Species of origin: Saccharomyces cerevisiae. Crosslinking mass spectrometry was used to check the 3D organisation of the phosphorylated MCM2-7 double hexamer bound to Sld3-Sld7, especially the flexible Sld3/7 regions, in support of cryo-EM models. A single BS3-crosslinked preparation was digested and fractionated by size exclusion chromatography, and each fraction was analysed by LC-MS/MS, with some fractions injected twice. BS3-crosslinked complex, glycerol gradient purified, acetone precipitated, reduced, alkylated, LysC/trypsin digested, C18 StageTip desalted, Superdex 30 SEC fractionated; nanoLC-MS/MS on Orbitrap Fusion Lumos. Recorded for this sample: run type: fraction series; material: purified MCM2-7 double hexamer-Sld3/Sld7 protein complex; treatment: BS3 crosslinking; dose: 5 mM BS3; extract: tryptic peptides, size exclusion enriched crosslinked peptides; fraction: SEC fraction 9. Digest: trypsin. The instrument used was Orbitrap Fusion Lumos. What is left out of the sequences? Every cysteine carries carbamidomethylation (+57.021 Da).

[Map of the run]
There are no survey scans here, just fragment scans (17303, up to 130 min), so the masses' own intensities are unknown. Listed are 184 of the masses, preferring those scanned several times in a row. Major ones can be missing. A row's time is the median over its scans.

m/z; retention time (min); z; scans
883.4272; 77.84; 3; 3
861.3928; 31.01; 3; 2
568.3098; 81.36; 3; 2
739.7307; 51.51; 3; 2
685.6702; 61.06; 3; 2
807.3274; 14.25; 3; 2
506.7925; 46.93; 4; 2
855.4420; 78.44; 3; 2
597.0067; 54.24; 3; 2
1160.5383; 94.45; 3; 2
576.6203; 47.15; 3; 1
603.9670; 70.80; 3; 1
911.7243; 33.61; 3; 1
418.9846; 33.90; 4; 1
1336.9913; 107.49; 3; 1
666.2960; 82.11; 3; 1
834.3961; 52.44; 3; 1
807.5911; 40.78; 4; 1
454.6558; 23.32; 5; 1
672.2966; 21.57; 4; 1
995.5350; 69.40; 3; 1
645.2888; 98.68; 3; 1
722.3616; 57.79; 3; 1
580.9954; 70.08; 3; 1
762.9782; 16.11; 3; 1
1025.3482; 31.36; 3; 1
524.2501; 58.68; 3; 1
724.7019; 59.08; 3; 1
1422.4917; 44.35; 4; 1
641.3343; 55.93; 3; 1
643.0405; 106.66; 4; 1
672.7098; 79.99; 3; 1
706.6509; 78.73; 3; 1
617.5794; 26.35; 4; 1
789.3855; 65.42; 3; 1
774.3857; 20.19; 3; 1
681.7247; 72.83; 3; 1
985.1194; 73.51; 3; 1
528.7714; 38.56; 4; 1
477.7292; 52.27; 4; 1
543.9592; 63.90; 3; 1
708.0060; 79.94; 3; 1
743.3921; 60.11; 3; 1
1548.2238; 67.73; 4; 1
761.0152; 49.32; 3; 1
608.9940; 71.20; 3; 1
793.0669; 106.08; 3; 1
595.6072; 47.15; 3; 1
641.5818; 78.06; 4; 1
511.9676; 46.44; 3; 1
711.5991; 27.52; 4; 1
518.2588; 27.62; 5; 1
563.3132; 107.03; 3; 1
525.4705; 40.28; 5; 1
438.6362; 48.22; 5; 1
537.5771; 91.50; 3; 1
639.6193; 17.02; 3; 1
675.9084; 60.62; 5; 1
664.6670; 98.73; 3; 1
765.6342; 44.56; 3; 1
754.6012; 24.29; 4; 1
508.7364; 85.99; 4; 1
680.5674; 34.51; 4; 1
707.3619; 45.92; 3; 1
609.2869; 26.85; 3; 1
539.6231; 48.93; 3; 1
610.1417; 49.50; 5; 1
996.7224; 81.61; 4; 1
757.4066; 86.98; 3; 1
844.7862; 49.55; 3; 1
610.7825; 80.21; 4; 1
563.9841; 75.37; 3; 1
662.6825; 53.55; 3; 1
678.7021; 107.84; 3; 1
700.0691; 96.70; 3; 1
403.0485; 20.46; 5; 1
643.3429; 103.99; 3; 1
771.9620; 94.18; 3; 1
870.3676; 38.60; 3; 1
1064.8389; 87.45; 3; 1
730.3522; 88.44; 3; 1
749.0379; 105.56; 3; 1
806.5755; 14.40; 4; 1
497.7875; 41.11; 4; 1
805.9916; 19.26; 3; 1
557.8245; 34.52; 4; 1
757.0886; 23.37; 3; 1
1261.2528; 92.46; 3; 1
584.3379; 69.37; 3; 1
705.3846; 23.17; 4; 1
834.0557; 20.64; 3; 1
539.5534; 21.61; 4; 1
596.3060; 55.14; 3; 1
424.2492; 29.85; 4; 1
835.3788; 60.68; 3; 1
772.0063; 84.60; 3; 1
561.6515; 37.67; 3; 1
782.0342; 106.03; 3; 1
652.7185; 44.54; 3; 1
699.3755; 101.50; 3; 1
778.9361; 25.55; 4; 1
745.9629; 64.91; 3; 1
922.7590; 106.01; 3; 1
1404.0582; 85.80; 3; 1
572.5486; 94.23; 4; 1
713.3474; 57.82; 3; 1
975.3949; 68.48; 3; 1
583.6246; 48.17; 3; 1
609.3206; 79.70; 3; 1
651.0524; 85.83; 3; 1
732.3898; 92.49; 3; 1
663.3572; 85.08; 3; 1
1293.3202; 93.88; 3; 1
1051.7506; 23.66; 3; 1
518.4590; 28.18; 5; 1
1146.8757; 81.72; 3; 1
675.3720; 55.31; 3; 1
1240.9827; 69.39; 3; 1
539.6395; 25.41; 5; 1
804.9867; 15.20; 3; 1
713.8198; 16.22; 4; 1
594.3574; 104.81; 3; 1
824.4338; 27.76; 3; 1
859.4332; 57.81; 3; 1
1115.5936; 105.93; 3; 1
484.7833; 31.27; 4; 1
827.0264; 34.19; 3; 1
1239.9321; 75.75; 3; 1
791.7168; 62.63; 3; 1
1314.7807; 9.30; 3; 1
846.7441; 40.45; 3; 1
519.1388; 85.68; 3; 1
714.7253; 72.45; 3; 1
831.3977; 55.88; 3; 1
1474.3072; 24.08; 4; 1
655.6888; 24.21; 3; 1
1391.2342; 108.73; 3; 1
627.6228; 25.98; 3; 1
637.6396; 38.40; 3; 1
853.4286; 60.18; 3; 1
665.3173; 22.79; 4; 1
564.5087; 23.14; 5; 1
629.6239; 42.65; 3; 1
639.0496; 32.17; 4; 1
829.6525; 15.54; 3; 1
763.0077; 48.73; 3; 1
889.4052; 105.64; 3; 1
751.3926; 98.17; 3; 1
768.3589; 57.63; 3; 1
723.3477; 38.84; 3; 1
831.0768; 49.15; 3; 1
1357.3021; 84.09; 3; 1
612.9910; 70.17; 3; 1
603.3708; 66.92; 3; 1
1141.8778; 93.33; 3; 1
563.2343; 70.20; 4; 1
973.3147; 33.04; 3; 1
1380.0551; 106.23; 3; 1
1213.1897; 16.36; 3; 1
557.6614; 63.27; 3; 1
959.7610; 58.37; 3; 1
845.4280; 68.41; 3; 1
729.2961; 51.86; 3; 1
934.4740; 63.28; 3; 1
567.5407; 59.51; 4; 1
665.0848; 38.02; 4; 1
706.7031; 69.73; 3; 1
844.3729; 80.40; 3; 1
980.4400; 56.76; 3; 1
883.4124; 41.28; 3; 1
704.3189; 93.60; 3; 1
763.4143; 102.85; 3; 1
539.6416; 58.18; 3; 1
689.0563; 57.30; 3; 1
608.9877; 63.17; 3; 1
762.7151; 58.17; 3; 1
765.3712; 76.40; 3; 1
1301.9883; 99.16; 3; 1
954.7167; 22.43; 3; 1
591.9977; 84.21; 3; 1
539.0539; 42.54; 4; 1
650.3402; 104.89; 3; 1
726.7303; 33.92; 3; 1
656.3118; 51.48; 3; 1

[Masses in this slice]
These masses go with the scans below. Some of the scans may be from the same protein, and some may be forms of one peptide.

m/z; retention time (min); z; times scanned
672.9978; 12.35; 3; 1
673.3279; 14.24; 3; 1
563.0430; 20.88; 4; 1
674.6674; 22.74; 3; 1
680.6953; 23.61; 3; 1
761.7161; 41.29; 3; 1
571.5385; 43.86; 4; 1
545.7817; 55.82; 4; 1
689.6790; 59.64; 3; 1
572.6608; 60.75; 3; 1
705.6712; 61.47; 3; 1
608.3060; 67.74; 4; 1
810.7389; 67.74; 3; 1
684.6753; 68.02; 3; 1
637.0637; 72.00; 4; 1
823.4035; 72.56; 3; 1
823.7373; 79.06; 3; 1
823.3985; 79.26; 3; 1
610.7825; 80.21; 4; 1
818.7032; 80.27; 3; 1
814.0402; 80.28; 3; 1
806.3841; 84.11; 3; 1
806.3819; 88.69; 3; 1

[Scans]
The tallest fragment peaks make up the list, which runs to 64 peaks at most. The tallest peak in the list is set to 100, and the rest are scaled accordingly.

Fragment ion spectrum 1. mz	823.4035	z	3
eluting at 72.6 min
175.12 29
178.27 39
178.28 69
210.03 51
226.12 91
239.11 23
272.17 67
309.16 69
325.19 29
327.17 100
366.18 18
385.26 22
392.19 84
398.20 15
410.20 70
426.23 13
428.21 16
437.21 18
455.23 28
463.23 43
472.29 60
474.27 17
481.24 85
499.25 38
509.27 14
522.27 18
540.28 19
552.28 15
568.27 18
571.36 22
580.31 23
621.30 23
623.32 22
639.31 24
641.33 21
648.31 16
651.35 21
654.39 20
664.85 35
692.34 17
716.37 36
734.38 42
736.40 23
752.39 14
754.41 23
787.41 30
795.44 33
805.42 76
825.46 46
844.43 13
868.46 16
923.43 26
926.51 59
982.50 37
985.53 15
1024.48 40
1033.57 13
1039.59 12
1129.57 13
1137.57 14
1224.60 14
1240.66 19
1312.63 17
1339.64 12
Proposed peptides:
* HTTSITINNFNSITGNT[Phospho]VSLPR isolated at M+1 [almost certain]
Protein: Minichromosome maintenance protein 5 (MCM5, P29496)
Fragment ions: 272.17: y2; 472.29: y4; 926.51: y9-98; 825.46: y8-98; 1024.48: y9; 982.50: b9; 175.12: y1; 923.43: y8; 754.41: b7; 736.40: b7-18; 239.11: b2; 385.26: y3; 571.36: y5; 623.32: b6-18; 641.33: b6; 654.39: y6-98; 1240.66: y12-98; 540.28: b5; 522.27: b5-18; 1312.63: b12-18; 868.46: b8; 1224.60: y11; 1137.57: y10; 1129.57: b10; 1039.59: y10-98

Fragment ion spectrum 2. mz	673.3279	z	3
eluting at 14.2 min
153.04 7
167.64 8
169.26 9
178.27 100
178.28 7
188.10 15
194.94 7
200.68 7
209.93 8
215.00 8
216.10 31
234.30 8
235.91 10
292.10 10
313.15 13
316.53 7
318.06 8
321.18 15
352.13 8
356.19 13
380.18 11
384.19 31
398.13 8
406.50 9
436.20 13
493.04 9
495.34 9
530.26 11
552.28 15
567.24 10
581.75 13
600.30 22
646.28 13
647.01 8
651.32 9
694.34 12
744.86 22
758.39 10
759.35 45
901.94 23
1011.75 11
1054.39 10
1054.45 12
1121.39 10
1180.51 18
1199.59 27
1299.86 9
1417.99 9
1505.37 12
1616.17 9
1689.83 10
Proposed peptides:
* NTSNITSTPTNKPPEN[Deamidated]SSK [highly likely]
Protein: DNA replication regulator SLD3 (SLD3, P53135)
Fragment ions: 759.35: y7; 216.10: b2; 1199.59: y11; 901.94: y17^2+; 744.86: y14^2+; 600.30: y11^2+; 188.10: a2; 321.18: y3; 436.20: y4; 313.15: int PTN; 694.34: y13^2+; 380.18: y7^2+; 530.26: b5

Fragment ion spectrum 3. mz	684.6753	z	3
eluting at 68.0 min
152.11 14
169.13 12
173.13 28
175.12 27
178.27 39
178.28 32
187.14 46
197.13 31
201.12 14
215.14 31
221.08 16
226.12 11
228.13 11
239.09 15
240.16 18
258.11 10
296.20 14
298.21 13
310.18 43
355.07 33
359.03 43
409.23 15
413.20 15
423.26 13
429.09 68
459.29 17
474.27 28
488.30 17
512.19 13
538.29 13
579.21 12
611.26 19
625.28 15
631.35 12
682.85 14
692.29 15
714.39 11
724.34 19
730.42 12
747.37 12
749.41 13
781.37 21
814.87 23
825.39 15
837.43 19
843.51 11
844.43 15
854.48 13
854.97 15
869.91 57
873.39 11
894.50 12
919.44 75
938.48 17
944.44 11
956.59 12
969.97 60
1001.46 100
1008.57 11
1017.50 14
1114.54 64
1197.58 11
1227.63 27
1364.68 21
Proposed peptides:
* LTVNMEHLIGYNEDIYK [almost certain]
Protein: Minichromosome maintenance protein 5 (MCM5, P29496)
Fragment ions: 1001.46: y8; 919.44: y15^2+; 1114.54: y9; 969.97: y16^2+; 869.91: y14^2+; 187.14: a2; 310.18: y2; 197.13: b2-18; 215.14: b2; 173.13: int TV-28; 1227.63: y10; 781.37: y6; 1364.68: y11; 938.48: b8; 413.20: b7^2+; 825.39: b7; 296.20: b3-18; 201.12: int TV; 682.85: y11^2+; 512.19: int NMEH; 423.26: y3; 538.29: y4; 747.37: y12^2+; 944.44: y7

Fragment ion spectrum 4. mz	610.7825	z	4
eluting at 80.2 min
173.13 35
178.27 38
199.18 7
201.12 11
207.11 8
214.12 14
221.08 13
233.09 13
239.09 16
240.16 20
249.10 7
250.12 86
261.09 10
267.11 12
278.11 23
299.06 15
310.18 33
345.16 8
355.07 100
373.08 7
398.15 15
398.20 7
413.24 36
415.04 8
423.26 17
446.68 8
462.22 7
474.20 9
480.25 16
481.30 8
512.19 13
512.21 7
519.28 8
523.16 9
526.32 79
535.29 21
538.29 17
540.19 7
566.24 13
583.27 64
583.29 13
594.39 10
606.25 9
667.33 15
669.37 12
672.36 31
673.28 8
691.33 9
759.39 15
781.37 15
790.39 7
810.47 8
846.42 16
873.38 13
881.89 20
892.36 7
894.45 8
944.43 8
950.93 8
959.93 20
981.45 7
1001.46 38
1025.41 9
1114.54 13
Against scan 3, this peptide measures about 388.10 Da heavier. Recurring here: scan 3's y2, y3, y4, y6, y7, y8 and y9.
Proposed peptides:
* NYSLTVNMEHLIGYNEDIYK, carrying an aluminium ion in place of three protons (+23.958 Da) at an undetermined site [highly likely]
Protein: Minichromosome maintenance protein 5 (MCM5, P29496)
Fragment ions: 250.12: a2; 1001.46: y8; 310.18: y2; 278.11: b2; 881.89: y14^2+; 423.26: y3; 538.29: y4; 781.37: y6; 667.33: y5; 873.38: y14-17^2+; 1114.54: y9; 261.09: b2-17; 944.43: y7; 345.16: int VNM

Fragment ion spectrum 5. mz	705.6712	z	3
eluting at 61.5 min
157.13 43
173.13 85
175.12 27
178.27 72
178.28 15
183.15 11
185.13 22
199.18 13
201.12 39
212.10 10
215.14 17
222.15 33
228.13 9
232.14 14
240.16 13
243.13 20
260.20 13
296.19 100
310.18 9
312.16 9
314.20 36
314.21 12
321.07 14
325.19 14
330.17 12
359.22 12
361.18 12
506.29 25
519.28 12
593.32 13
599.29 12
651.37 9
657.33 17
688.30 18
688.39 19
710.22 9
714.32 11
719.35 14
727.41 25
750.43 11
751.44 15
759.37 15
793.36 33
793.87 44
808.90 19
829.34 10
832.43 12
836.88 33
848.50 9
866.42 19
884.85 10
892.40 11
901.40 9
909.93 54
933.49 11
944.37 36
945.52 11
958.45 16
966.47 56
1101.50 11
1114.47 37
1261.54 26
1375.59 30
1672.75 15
Proposed peptides:
* SIIESPLNFK[Acetyl]DDDTHEGR [almost certain]
Protein: DNA replication regulator SLD3 (SLD3, P53135)
Fragment ions: 173.13: a2; 793.87: y13^2+ isotope; 201.12: b2; 1114.47: y9; 944.37: y8; 836.88: y14^2+; 793.36: y13^2+; 1375.59: y11; 175.12: y1; 1261.54: y10; 688.30: y11^2+; 1672.75: y14; 232.14: y2; 325.19: int PLN; 361.18: y3; 599.29: y5; 314.21: b3; 330.17: int IES; 892.40: y15-18^2+; 714.32: y6; 829.34: y7; 312.16: int IES-18; 901.40: y15^2+

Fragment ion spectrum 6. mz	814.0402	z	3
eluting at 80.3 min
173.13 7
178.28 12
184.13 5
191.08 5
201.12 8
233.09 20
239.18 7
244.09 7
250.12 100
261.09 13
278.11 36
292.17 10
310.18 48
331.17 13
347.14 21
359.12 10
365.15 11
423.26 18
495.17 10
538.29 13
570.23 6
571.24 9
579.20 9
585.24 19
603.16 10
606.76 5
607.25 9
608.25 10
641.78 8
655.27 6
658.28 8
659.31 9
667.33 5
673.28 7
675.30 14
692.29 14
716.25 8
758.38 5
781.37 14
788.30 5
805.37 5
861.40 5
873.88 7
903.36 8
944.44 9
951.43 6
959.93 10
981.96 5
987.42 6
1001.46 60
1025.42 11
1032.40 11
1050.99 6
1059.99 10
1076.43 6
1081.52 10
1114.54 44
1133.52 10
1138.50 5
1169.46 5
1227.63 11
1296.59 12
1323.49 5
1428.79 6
The same neutral mass as scan 4, in a different charge state and at about the same time. Recurring here: scan 4's y2, y3, y4, y5, y6, y7, y8 and y9.
Proposed peptides:
* NYSLTVNMEHLIGYNEDIYK with an aluminium ion in place of three protons (+23.958 Da); the site is not settled [highly likely]
Protein: Minichromosome maintenance protein 5 (MCM5, P29496)
Fragment ions: 250.12: a2; 1001.46: y8; 310.18: y2; 1114.54: y9; 278.11: b2; 347.14: b3-18; 423.26: y3; 781.37: y6; 538.29: y4; 261.09: b2-17; 1227.63: y10; 365.15: b3; 292.17: y2-18; 359.12: int NED; 944.44: y7; 607.25: b10^2+; 201.12: int SL; 244.09: int NE; 173.13: int SL-28; 1076.43: b9; 1138.50: b19-18^2+; 667.33: y5

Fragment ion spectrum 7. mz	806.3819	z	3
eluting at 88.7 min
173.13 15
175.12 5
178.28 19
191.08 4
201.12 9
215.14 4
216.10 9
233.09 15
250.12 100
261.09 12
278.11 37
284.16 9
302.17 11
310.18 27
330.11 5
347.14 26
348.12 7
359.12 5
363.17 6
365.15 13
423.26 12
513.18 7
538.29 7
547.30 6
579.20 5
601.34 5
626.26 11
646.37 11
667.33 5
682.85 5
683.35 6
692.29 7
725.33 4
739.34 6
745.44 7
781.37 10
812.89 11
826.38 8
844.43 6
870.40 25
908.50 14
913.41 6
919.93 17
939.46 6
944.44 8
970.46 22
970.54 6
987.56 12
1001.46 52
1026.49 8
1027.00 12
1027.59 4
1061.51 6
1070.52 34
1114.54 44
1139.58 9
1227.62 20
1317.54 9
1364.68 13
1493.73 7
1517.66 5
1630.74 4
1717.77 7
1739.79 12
Against scan 6, the neutral mass is about 22.97 Da lighter. Shared peaks include that scan's y3, y4, y5, y6, y7, y8, y9 and y10.
Proposed peptides:
* NYSLTVN[Deamidated]MEHLIGYNEDIYK [almost certain]
Protein: Minichromosome maintenance protein 5 (MCM5, P29496)
Fragment ions: 250.12: a2; 1001.46: y8; 1114.54: y9; 278.11: b2; 1070.52: y18^2+; 310.18: y2; 347.14: b3-18; 870.40: y14^2+; 970.46: y16^2+; 1227.62: y10; 919.93: y15^2+; 173.13: int SL-28; 365.15: b3; 1364.68: y11; 261.09: b2-17; 423.26: y3; 1739.79: y14; 1027.00: y17^2+; 302.17: int SLT; 812.89: y13^2+; 781.37: y6; 201.12: int SL; 284.16: int SLT-18; 944.44: y7; 538.29: y4; 513.18: int N[Deamidated]MEH; 348.12: b3-17; 1493.73: y12; 683.35: y11^2+ isotope; 1061.51: y18-18^2+; 682.85: y11^2+; 359.12: int NED; 667.33: y5; 215.14: int LT

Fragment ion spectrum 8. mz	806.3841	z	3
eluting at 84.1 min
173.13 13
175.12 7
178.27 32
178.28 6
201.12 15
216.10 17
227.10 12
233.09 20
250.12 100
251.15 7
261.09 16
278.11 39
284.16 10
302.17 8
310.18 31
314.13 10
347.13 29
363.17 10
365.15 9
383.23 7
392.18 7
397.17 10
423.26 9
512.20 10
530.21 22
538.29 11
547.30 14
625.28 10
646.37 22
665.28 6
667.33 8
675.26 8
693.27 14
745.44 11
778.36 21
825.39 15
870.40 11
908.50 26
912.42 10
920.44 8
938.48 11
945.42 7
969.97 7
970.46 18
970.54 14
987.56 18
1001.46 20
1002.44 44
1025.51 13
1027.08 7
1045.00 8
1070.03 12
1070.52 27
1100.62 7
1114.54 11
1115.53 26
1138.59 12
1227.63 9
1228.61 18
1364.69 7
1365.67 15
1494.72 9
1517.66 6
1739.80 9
The same precursor as scan 7, but 5 min earlier. A modification may sit on another residue here, which would move the fragments between the two sites. Shared peaks include that scan's y2, y3, y4, y5, y14, y14^2+, y16^2+ and y18^2+.
Proposed peptides:
* NYSLTVNMEHLIGYN[Deamidated]EDIYK [highly likely]
Protein: Minichromosome maintenance protein 5 (MCM5, P29496)
Fragment ions: 250.12: a2; 1002.44: y8; 278.11: b2; 310.18: y2; 347.13: b3-18; 1070.52: y18^2+; 1115.53: y9; 970.46: y16^2+; 1228.61: y10; 261.09: b2-17; 201.12: int SL; 1365.67: y11; 173.13: int SL-28; 870.40: y14^2+; 538.29: y4; 284.16: int SLT-18; 512.20: int NMEH; 1739.80: y14; 1494.72: y12; 365.15: b3; 423.26: y3; 302.17: int SLT; 667.33: y5; 945.42: y7; 392.18: int DIY; 251.15: int HL

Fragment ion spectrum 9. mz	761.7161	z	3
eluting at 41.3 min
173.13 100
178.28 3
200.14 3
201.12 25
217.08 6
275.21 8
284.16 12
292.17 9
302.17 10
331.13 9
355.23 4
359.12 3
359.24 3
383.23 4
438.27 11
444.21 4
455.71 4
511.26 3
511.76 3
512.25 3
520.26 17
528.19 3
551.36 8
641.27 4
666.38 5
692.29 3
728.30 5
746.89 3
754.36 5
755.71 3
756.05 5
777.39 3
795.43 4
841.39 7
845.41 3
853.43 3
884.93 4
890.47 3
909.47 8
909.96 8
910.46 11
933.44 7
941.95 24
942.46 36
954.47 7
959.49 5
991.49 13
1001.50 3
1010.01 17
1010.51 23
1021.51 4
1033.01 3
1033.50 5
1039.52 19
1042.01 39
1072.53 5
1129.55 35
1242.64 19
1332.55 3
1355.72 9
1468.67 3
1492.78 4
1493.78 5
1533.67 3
Proposed peptides:
* SLTVNM[Oxidation]EHLIGYNEDIYKK [almost certain]
Protein: Minichromosome maintenance protein 5 (MCM5, P29496)
Fragment ions: 173.13: a2; 1042.01: y17^2+; 942.46: y15^2+ isotope; 1129.55: y9; 201.12: b2; 941.95: y15^2+; 1010.51: y17-64^2+ isotope; 1242.64: y10; 1010.01: y17-64^2+; 991.49: y16^2+; 284.16: b3-18; 438.27: y3; 910.46: y15-64^2+ isotope; 302.17: b3; 292.17: int YK; 1355.72: y11; 275.21: y2; 909.96: y15-64^2+; 909.47: y7; 551.36: y4; 933.44: y15-17^2+; 666.38: y5; 959.49: y16-64^2+; 1072.53: y8; 756.05: precursor-17^3+; 1493.78: y12 isotope; 1033.50: y17-17^2+; 1492.78: y12; 383.23: b4-18; 884.93: y14^2+; 455.71: b8-18^2+; 795.43: y6; 746.89: y12^2+; 1033.01: y17-18^2+; 528.19: int NM[Oxidation]EH; 755.71: precursor-18^3+; 512.25: b9-18^2+; 359.12: int NED

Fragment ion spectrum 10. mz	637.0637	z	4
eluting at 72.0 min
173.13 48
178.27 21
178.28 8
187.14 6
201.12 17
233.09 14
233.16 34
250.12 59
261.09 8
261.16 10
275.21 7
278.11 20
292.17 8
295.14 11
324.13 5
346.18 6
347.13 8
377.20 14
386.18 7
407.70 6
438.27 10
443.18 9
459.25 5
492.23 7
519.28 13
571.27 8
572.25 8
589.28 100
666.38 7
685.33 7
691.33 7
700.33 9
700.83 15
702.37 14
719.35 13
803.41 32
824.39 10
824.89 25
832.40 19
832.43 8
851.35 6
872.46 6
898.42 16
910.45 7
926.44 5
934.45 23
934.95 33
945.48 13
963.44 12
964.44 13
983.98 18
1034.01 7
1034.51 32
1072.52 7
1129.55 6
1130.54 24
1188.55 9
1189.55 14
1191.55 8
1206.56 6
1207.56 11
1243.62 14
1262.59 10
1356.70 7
Against scan 8, this peptide measures about 128.10 Da heavier. Recurring here: scan 8's b2. Shifted by that mass: scan 8's y2 to 438.27 (y3 here), y4 to 666.38 (y5 here), y8 to 1130.54 (y9 here), y9 to 1243.62 (y10 here), y10 to 1356.70 (y11 here).
Proposed peptides:
* NYSLTVNMEHLIGYN[Deamidated]EDIYKK [highly likely]
Protein: Minichromosome maintenance protein 5 (MCM5, P29496)
Fragment ions: 250.12: a2; 934.95: y15^2+ isotope; 1034.51: y17^2+; 1130.54: y9; 934.45: y15^2+; 278.11: b2; 983.98: y16^2+; 1243.62: y10; 438.27: y3; 347.13: b3-18; 261.09: b2-17; 1191.55: b20-17^2+; 275.21: y2; 1356.70: y11; 666.38: y5; 910.45: y7

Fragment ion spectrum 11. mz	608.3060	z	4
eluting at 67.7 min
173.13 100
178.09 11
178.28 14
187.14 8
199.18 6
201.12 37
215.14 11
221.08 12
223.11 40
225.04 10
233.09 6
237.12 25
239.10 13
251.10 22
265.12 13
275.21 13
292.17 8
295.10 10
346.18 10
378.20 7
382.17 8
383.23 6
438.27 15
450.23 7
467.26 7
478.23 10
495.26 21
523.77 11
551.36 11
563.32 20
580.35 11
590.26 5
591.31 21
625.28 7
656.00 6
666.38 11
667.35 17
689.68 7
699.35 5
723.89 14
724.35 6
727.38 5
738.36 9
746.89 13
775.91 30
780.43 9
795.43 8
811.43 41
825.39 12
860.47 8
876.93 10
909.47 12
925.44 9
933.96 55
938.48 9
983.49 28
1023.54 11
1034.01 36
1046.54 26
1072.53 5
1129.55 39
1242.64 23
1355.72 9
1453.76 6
Relative to scan 10, this peptide measures about 115.03 Da lighter. Recurring here: scan 10's y2, y3 and y5. Shifted by that mass, divided by the ion's charge: scan 10's y7 to 795.43 (y6 here), y15^2+ to 876.93 (y14^2+ here).
Proposed peptides:
* YSLTVNMEHLIGYNEDIYKK [almost certain]
Protein: Minichromosome maintenance protein 5 (MCM5, P29496)
Fragment ions: 933.96: y15^2+; 223.11: a2; 1129.55: y9; 1034.01: y17^2+; 983.49: y16^2+; 1242.64: y10; 251.10: b2; 438.27: y3; 746.89: y12^2+; 275.21: y2; 909.47: y7; 551.36: y4; 666.38: y5; 876.93: y14^2+; 346.18: b3-18; 925.44: y15-17^2+; 1355.72: y11; 795.43: y6; 689.68: y17^3+; 233.09: b2-18; 656.00: y16^3+; 727.38: y18^3+; 1072.53: y8

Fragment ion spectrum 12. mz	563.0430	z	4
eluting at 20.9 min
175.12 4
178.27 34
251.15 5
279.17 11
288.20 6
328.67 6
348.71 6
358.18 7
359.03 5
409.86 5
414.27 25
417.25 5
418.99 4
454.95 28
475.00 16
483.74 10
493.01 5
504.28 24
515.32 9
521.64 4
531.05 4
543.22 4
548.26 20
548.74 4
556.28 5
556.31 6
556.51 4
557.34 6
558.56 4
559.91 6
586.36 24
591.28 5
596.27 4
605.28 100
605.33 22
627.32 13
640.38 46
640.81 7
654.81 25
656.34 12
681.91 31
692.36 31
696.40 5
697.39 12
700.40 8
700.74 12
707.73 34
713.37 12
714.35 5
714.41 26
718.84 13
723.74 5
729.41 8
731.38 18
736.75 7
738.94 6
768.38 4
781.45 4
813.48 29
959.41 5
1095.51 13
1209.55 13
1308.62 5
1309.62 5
Proposed peptides:
* LHERVDSEENVQVQATPAVK [almost certain]
Protein: DNA replication regulator SLD3 (SLD3, P53135)
Fragment ions: 605.28: b10^2+; 813.48: y8; 714.41: y7; 654.81: b11^2+; 414.27: y4; 586.36: y6; 548.26: b9^2+; 718.84: b12^2+; 1095.51: b9; 1209.55: b10; 697.39: y7-17; 483.74: b8^2+; 515.32: y5; 348.71: y7-18^2+; 251.15: b2; 1309.62: b11 isotope; 696.40: y7-18; 1308.62: b11; 596.27: b10-18^2+; 768.38: b13^2+

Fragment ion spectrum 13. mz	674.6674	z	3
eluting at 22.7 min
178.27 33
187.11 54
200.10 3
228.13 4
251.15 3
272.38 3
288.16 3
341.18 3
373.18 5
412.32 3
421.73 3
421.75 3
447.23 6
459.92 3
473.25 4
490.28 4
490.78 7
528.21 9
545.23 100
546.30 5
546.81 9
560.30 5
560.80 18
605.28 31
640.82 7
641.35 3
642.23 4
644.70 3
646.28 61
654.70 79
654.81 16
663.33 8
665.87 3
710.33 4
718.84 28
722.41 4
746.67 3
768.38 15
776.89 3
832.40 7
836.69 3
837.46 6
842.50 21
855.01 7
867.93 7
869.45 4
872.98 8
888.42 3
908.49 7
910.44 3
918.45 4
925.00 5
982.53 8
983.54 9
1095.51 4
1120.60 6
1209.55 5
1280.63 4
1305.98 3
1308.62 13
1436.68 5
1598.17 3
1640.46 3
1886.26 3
Compared with scan 12, this peptide measures about 227.16 Da lighter. The peaks in common include scan 12's b2, b9, b10, b10^2+, b11, b11^2+, b12^2+ and b13^2+. Moved by the same mass: that scan's y4 to 187.11 (y2 here), y5 to 288.16 (y3 here).
Proposed peptides:
* LHERVDSEENVQVQATPA [almost certain]
Protein: DNA replication regulator SLD3 (SLD3, P53135)
Fragment ions: 187.11: y2; 605.28: b10^2+; 718.84: b12^2+; 654.81: b11^2+; 768.38: b13^2+; 1308.62: b11; 832.40: b14^2+; 867.93: b15^2+; 1436.68: b12; 1209.55: b10; 1095.51: b9; 1280.63: a11; 918.45: b16^2+; 710.33: b12-17^2+; 288.16: y3; 251.15: b2; 341.18: y4-18

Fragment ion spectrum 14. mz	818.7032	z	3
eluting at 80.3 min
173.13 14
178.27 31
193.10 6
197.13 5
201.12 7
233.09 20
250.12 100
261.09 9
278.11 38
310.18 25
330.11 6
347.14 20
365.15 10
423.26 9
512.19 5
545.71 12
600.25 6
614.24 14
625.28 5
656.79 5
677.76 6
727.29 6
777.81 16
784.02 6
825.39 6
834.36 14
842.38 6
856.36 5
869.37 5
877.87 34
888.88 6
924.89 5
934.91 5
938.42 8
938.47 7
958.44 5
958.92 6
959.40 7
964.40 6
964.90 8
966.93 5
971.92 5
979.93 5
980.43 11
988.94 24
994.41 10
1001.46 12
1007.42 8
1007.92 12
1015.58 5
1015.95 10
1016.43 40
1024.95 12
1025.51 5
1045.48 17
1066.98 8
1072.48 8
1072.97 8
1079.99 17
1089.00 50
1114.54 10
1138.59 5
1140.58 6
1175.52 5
Relative to scan 4, the neutral mass is about 13.99 Da heavier. The peaks in common include that scan's b2, y2, y3, y8 and y9. Shifted by that mass, divided by the ion's charge: scan 4's y14^2+ to 888.88.
Proposed peptides:
* NYSLTVNMEHLIGYNEDIYK + a calcium ion in place of two protons (+37.947 Da) (site open) [highly likely]
Protein: Minichromosome maintenance protein 5 (MCM5, P29496)
Fragment ions: 250.12: a2; 1089.00: y18^2+; 1016.43: b17^2+; 278.11: b2; 310.18: y2; 988.94: y16^2+; 347.14: b3-18; 1079.99: y18-18^2+; 1045.48: y17^2+; 614.24: b10^2+; 173.13: int SL-28; 1007.92: b17-17^2+; 1001.46: y8; 980.43: y16-17^2+; 1114.54: y9; 365.15: b3; 423.26: y3; 261.09: b2-17; 938.42: y15^2+; 1072.97: b18^2+; 1007.42: b17-18^2+; 201.12: int SL; 888.88: y14^2+; 958.92: b16^2+; 979.93: y16-18^2+

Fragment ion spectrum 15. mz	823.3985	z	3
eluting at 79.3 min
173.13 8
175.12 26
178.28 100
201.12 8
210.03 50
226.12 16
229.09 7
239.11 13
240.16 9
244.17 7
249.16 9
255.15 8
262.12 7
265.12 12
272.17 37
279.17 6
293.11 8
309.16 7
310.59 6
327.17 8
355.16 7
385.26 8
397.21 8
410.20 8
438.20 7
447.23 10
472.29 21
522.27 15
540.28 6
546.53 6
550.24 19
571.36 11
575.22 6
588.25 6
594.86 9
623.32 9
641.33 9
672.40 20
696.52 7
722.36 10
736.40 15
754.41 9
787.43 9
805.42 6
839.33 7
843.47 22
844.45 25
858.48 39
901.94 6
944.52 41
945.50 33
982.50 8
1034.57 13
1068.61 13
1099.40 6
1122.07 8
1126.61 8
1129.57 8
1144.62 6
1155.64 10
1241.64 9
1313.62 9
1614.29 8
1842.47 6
Proposed peptides:
* HTTSITINNFN[Deamidated]S[Phospho]ITGNTVSLPR [about even]
* HTTSITINNFNS[Phospho]ITGN[Deamidated]TVSLPR [less likely]
Protein: Minichromosome maintenance protein 5 (MCM5, P29496)
Fragment ions, assuming the first: 944.52: y9; 272.17: y2; 175.12: y1; 843.47: y8; 472.29: y4; 672.40: y6; 522.27: b5-18; 736.40: b7-18; 239.11: b2; 571.36: y5; 754.41: b7; 641.33: b6; 623.32: b6-18; 1313.62: b12-98; 1241.64: y12-98; 255.15: y2-17; 982.50: b9; 385.26: y3; 1129.57: b10; 540.28: b5

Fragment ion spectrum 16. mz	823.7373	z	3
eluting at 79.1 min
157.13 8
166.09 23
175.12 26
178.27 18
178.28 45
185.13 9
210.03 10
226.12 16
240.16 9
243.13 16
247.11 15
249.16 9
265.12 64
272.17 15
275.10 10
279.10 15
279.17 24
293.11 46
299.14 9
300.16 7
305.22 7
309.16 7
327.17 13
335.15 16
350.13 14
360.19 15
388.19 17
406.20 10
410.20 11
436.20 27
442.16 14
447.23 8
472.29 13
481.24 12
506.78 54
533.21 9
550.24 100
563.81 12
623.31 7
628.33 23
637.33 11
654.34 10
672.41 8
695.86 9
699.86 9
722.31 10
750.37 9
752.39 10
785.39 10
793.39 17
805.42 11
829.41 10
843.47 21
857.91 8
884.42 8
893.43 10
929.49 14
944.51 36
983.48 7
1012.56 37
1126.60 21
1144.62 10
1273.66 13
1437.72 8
Proposed peptides:
* HTTS[Phospho]ITINNFNSITGNTVSLPR isolated at M+2 [less likely]
* HT[Phospho]TSITINNFNSITGNTVSLPR isolated at M+2 [less likely]
* HTTSIT[Phospho]INNFNSITGNTVSLPR isolated at M+2 [less likely]
* HTT[Phospho]SITINNFNSITGNTVSLPR isolated at M+2 [less likely]
These differ only in where the modification sits.
Protein: Minichromosome maintenance protein 5 (MCM5, P29496)
Fragment ions, assuming the first: 944.51: y9; 175.12: y1; 843.47: y8; 272.17: y2; 472.29: y4; 672.41: y6; 623.31: b6-98

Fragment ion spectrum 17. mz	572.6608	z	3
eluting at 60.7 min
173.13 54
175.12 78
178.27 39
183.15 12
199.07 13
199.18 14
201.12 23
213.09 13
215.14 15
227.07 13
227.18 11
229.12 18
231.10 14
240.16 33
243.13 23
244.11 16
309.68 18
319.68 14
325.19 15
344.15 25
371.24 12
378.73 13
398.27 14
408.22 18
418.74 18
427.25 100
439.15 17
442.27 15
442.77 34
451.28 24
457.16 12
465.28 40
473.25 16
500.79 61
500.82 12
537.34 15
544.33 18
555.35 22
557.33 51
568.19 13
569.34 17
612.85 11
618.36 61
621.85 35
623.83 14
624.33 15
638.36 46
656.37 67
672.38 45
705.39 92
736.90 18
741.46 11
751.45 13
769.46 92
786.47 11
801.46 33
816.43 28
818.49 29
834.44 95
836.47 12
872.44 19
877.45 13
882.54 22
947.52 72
Proposed peptides:
* KAQLQSIIESPLNFK [almost certain]
Protein: DNA replication regulator SLD3 (SLD3, P53135)
Fragment ions: 834.44: y7; 769.46: b7; 705.39: y6; 947.52: y8; 656.37: b6; 618.36: y5; 816.43: y7-18; 882.54: b8; 309.68: y5^2+; 408.22: y3; 569.34: b5; 442.27: int LQSI; 325.19: int PLN; 319.68: b6-18^2+; 751.45: b7-18; 741.46: a7

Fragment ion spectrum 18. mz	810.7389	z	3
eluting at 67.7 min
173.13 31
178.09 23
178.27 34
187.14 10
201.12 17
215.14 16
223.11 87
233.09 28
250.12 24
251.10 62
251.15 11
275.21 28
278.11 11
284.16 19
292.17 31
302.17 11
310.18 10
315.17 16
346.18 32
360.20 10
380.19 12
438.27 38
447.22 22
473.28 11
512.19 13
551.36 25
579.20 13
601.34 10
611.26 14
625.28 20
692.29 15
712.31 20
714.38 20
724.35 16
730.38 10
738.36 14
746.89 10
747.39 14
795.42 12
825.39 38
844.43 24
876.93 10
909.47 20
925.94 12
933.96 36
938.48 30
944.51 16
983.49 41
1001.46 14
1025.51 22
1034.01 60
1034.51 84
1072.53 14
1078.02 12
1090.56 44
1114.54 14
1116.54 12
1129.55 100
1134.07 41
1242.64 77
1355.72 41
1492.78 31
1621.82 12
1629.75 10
The same neutral mass as scan 11, in a different charge state and at about the same time. Recurring here: that scan's y9, y10, y11, y12^2+, y14^2+, y15^2+, y16^2+ and y17^2+.
Proposed peptides:
* YSLTVNMEHLIGYNEDIYKK [almost certain]
Protein: Minichromosome maintenance protein 5 (MCM5, P29496)
Fragment ions: 1129.55: y9; 223.11: a2; 1034.51: y17^2+ isotope; 1242.64: y10; 251.10: b2; 1034.01: y17^2+; 1090.56: y18^2+; 1134.07: y19^2+; 983.49: y16^2+; 1355.72: y11; 438.27: y3; 933.96: y15^2+; 346.18: b3-18; 1492.78: y12; 292.17: int YK; 173.13: int SL-28; 275.21: y2; 233.09: b2-18; 551.36: y4; 250.12: int YN-28; 447.22: b4-18; 1025.51: y17-17^2+; 909.47: y7; 284.16: int SLT-18; 201.12: int SL; 215.14: int LT; 315.17: int TVN; 1072.53: y8; 747.39: y12^2+ isotope; 512.19: int NMEH; 380.19: int EHL; 1621.82: y13; 795.42: y6; 278.11: int YN; 251.15: int HL; 302.17: int SLT; 746.89: y12^2+; 187.14: int LT-28; 876.93: y14^2+

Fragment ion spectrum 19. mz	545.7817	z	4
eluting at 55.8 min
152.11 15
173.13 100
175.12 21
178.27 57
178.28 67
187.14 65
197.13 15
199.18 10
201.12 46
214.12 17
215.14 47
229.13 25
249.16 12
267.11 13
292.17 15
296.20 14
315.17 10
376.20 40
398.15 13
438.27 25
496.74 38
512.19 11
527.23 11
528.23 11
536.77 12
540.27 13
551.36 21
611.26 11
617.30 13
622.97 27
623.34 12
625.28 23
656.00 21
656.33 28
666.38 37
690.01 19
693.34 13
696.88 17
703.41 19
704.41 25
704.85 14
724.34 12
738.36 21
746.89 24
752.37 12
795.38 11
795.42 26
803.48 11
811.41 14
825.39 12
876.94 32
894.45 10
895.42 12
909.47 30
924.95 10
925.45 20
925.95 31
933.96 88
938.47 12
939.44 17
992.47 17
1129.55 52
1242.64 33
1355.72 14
Relative to scan 3, this peptide measures about 128.09 Da heavier. Shared peaks include that scan's b2, b7 and b8. Shifted by that mass: scan 3's y2 to 438.27 (y3 here), y3 to 551.36 (y4 here), y4 to 666.38 (y5 here), y6 to 909.47 (y7 here), y8 to 1129.55 (y9 here).
Proposed peptides:
* LTVNMEHLIGYNEDIYKK [almost certain]
Protein: Minichromosome maintenance protein 5 (MCM5, P29496)
Fragment ions: 173.13: int TV-28; 933.96: y15^2+; 187.14: a2; 1129.55: y9; 215.14: b2; 201.12: int TV; 666.38: y5; 1242.64: y10; 876.94: y14^2+; 925.95: y15-17^2+ isotope; 909.47: y7; 656.33: y16^3+ isotope; 622.97: y15^3+; 795.42: y6; 438.27: y3; 746.89: y12^2+; 551.36: y4; 656.00: y16^3+; 925.45: y15-17^2+; 214.12: int VN; 292.17: int YK; 197.13: b2-18; 1355.72: y11; 811.41: y13^2+; 296.20: b3-18; 398.15: int MEH; 267.11: int EH; 938.47: b8; 536.77: y8^2+; 825.39: b7; 512.19: int NMEH; 924.95: y15-18^2+; 315.17: int TVN

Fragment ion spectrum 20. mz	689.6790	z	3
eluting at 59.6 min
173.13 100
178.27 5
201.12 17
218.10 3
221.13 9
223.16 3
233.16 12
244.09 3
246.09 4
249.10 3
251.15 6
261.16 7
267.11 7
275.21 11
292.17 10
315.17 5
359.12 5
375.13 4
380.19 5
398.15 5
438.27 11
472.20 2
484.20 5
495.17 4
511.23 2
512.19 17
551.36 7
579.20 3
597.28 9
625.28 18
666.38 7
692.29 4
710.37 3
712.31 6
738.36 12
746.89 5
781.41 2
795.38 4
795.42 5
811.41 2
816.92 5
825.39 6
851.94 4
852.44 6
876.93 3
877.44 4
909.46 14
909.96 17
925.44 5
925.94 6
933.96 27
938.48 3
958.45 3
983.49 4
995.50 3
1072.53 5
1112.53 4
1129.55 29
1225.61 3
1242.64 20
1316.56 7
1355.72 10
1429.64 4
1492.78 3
Compared with scan 19, the neutral mass is about 113.08 Da lighter. Recurring here: that scan's y7, y9, y10, y11, y12^2+, y13^2+, y14^2+ and y15^2+. Moved by the same mass: scan 19's b7 to 712.31 (b6 here), b8 to 825.39 (b7 here).
Proposed peptides:
* TVNMEHLIGYNEDIYKK [almost certain]
Protein: Minichromosome maintenance protein 5 (MCM5, P29496)
Fragment ions: 173.13: a2; 1129.55: y9; 933.96: y15^2+; 1242.64: y10; 512.19: int NMEH; 201.12: b2; 909.46: y7; 438.27: y3; 275.21: y2; 292.17: int YK; 1355.72: y11; 551.36: y4; 666.38: y5; 267.11: int EH; 712.31: b6; 825.39: b7; 925.94: y15-17^2+ isotope; 251.15: int HL; 380.19: int EHL; 795.42: y6; 315.17: b3; 398.15: int MEH; 1072.53: y8; 925.44: y15-17^2+; 746.89: y12^2+; 359.12: int NED; 983.49: y16^2+; 877.44: y14^2+ isotope; 375.13: int NME; 246.09: int NM; 1112.53: y9-17; 995.50: b9; 244.09: int NE; 223.16: int HL-28; 218.10: int NM-28; 1492.78: y12; 249.10: int EH-18; 876.93: y14^2+; 1225.61: y10-17; 938.48: b8; 472.20: int NEDI; 511.23: int MEHL; 811.41: y13^2+

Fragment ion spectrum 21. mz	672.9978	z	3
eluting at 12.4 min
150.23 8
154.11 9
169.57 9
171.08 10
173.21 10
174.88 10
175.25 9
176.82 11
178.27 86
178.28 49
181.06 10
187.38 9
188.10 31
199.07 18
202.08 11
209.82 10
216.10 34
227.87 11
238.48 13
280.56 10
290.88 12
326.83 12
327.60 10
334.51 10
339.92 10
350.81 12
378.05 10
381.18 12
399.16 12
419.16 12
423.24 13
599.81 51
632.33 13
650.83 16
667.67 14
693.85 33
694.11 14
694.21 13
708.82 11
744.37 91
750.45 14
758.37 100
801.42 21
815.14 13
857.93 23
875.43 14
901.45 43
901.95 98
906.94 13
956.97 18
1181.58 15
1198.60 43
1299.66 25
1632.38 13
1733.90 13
Compared with scan 2, this peptide measures about 0.99 Da lighter. The peaks in common include that scan's b2. Shifted by that mass, divided by the ion's charge: scan 2's y7 to 758.37, y11 to 1198.60, y11^2+ to 599.81, y13^2+ to 693.85, y14^2+ to 744.37.
Proposed peptides:
* NTSNITSTPTNKPPENSSK [highly likely]
Protein: DNA replication regulator SLD3 (SLD3, P53135)
Fragment ions: 758.37: y7; 744.37: y14^2+; 599.81: y11^2+; 901.45: y17^2+; 1198.60: y11; 216.10: b2; 693.85: y13^2+; 188.10: a2; 1299.66: y12; 857.93: y16^2+; 199.07: b2-17; 1181.58: y11-17; 399.16: b4-18; 202.08: int SN

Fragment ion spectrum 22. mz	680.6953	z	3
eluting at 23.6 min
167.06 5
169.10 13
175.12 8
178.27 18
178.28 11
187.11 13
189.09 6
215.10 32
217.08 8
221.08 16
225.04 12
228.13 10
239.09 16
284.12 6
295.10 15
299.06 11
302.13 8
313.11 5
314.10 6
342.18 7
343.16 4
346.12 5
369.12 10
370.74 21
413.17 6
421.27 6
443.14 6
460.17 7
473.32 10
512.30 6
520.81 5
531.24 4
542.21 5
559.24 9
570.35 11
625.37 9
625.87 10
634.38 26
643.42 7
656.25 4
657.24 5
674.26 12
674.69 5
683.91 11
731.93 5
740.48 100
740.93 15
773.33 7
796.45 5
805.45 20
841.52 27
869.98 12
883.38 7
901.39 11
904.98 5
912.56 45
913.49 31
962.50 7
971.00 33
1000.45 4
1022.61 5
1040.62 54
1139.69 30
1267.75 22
Proposed peptides:
* VDSEENVQVQATPAVK[Acetyl]KR [about even]
* VDSEENVQVQATPAVKK[Acetyl]R [about even]
These differ only in where the modification sits.
Protein: DNA replication regulator SLD3 (SLD3, P53135)
Fragment ions, assuming the first: 740.48: y6; 1040.62: y9; 912.56: y8; 971.00: y17^2+; 215.10: b2; 913.49: y16^2+; 1139.69: y10; 841.52: y7; 634.38: y11^2+; 1267.75: y11; 370.74: y6^2+; 805.45: y14^2+; 740.93: y13^2+; 169.10: int PA; 187.11: a2; 869.98: y15^2+; 674.26: b6; 683.91: y12^2+; 901.39: b8; 570.35: y10^2+; 473.32: y3; 625.87: y11-17^2+; 228.13: int VQ; 625.37: y11-18^2+; 217.08: int SE; 175.12: y1; 302.13: b3; 773.33: b7; 460.17: int SEEN; 883.38: b8-18; 643.42: y5; 342.18: int NVQ; 962.50: y17-17^2+; 189.09: int SE-28; 413.17: b4-18; 512.30: y9-17^2+; 421.27: y7^2+; 284.12: b3-18; 346.12: int SEE; 904.98: y16-17^2+; 674.69: precursor-18^3+; 1022.61: y9-18; 520.81: y9^2+; 731.93: y13-18^2+; 657.24: b6-17; 542.21: b5-18; 796.45: y14-18^2+; 656.25: b6-18; 1000.45: b9; 343.16: int ENV

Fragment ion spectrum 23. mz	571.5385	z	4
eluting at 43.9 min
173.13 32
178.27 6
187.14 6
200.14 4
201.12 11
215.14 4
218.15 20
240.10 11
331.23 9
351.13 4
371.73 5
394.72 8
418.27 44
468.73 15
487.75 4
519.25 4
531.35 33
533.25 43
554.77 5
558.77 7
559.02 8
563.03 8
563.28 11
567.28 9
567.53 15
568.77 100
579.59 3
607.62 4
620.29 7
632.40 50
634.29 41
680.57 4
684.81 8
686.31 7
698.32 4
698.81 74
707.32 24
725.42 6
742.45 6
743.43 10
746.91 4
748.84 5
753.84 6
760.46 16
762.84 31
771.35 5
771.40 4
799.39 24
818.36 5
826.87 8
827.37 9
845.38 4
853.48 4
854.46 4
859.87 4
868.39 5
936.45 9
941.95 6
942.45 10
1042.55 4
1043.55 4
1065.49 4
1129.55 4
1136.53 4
Proposed peptides: none found

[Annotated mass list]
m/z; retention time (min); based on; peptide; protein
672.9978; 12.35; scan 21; NTSNITSTPTNKPPENSSK; SLD3
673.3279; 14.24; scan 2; NTSNITSTPTNKPPEN[Deamidated]SSK; SLD3
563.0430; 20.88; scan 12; LHERVDSEENVQVQATPAVK; SLD3
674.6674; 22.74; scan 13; LHERVDSEENVQVQATPA; SLD3
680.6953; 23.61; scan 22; VDSEENVQVQATPAVK[Acetyl]KR (site uncertain); SLD3
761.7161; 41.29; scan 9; SLTVNM[Oxidation]EHLIGYNEDIYKK; MCM5
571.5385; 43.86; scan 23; unassigned; -
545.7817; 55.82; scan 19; LTVNMEHLIGYNEDIYKK; MCM5
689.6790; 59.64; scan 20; TVNMEHLIGYNEDIYKK; MCM5
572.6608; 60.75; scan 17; KAQLQSIIESPLNFK; SLD3
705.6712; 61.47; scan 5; SIIESPLNFK[Acetyl]DDDTHEGR; SLD3
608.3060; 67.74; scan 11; YSLTVNMEHLIGYNEDIYKK; MCM5
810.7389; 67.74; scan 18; YSLTVNMEHLIGYNEDIYKK; MCM5
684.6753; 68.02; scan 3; LTVNMEHLIGYNEDIYK; MCM5
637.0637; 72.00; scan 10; NYSLTVNMEHLIGYN[Deamidated]EDIYKK; MCM5
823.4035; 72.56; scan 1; HTTSITINNFNSITGNT[Phospho]VSLPR isolated at M+1; MCM5
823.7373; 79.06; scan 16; HTTS[Phospho]ITINNFNSITGNTVSLPR isolated at M+2 (site uncertain); MCM5
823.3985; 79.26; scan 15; HTTSITINNFN[Deamidated]S[Phospho]ITGNTVSLPR (uncertain); MCM5
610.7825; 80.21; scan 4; NYSLTVNMEHLIGYNEDIYK and an aluminium ion in place of three protons (+23.958 Da), position not fixed by the fragments; MCM5
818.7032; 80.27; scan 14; NYSLTVNMEHLIGYNEDIYK + a calcium ion in place of two protons (+37.947 Da) (site open); MCM5
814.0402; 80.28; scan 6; NYSLTVNMEHLIGYNEDIYK with an aluminium ion in place of three protons (+23.958 Da); the site is not settled; MCM5
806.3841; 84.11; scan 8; NYSLTVNMEHLIGYN[Deamidated]EDIYK; MCM5
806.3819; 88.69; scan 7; NYSLTVN[Deamidated]MEHLIGYNEDIYK; MCM5

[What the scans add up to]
- Scans 1, 3, 4, 6, 7, 8, 9, 10, 11, 14, 15, 16, 18, 19 and 20: 8 peptides of Minichromosome maintenance protein 5 (MCM5, P29496). These scans cover residues 58-78 and 188-209 of its 775 residues.
- Scans 2, 5, 12, 13, 17, 21 and 22: 6 peptides of DNA replication regulator SLD3 (SLD3, P53135). These scans cover residues 585-606, 613-635 and 637-655 of its 668 residues.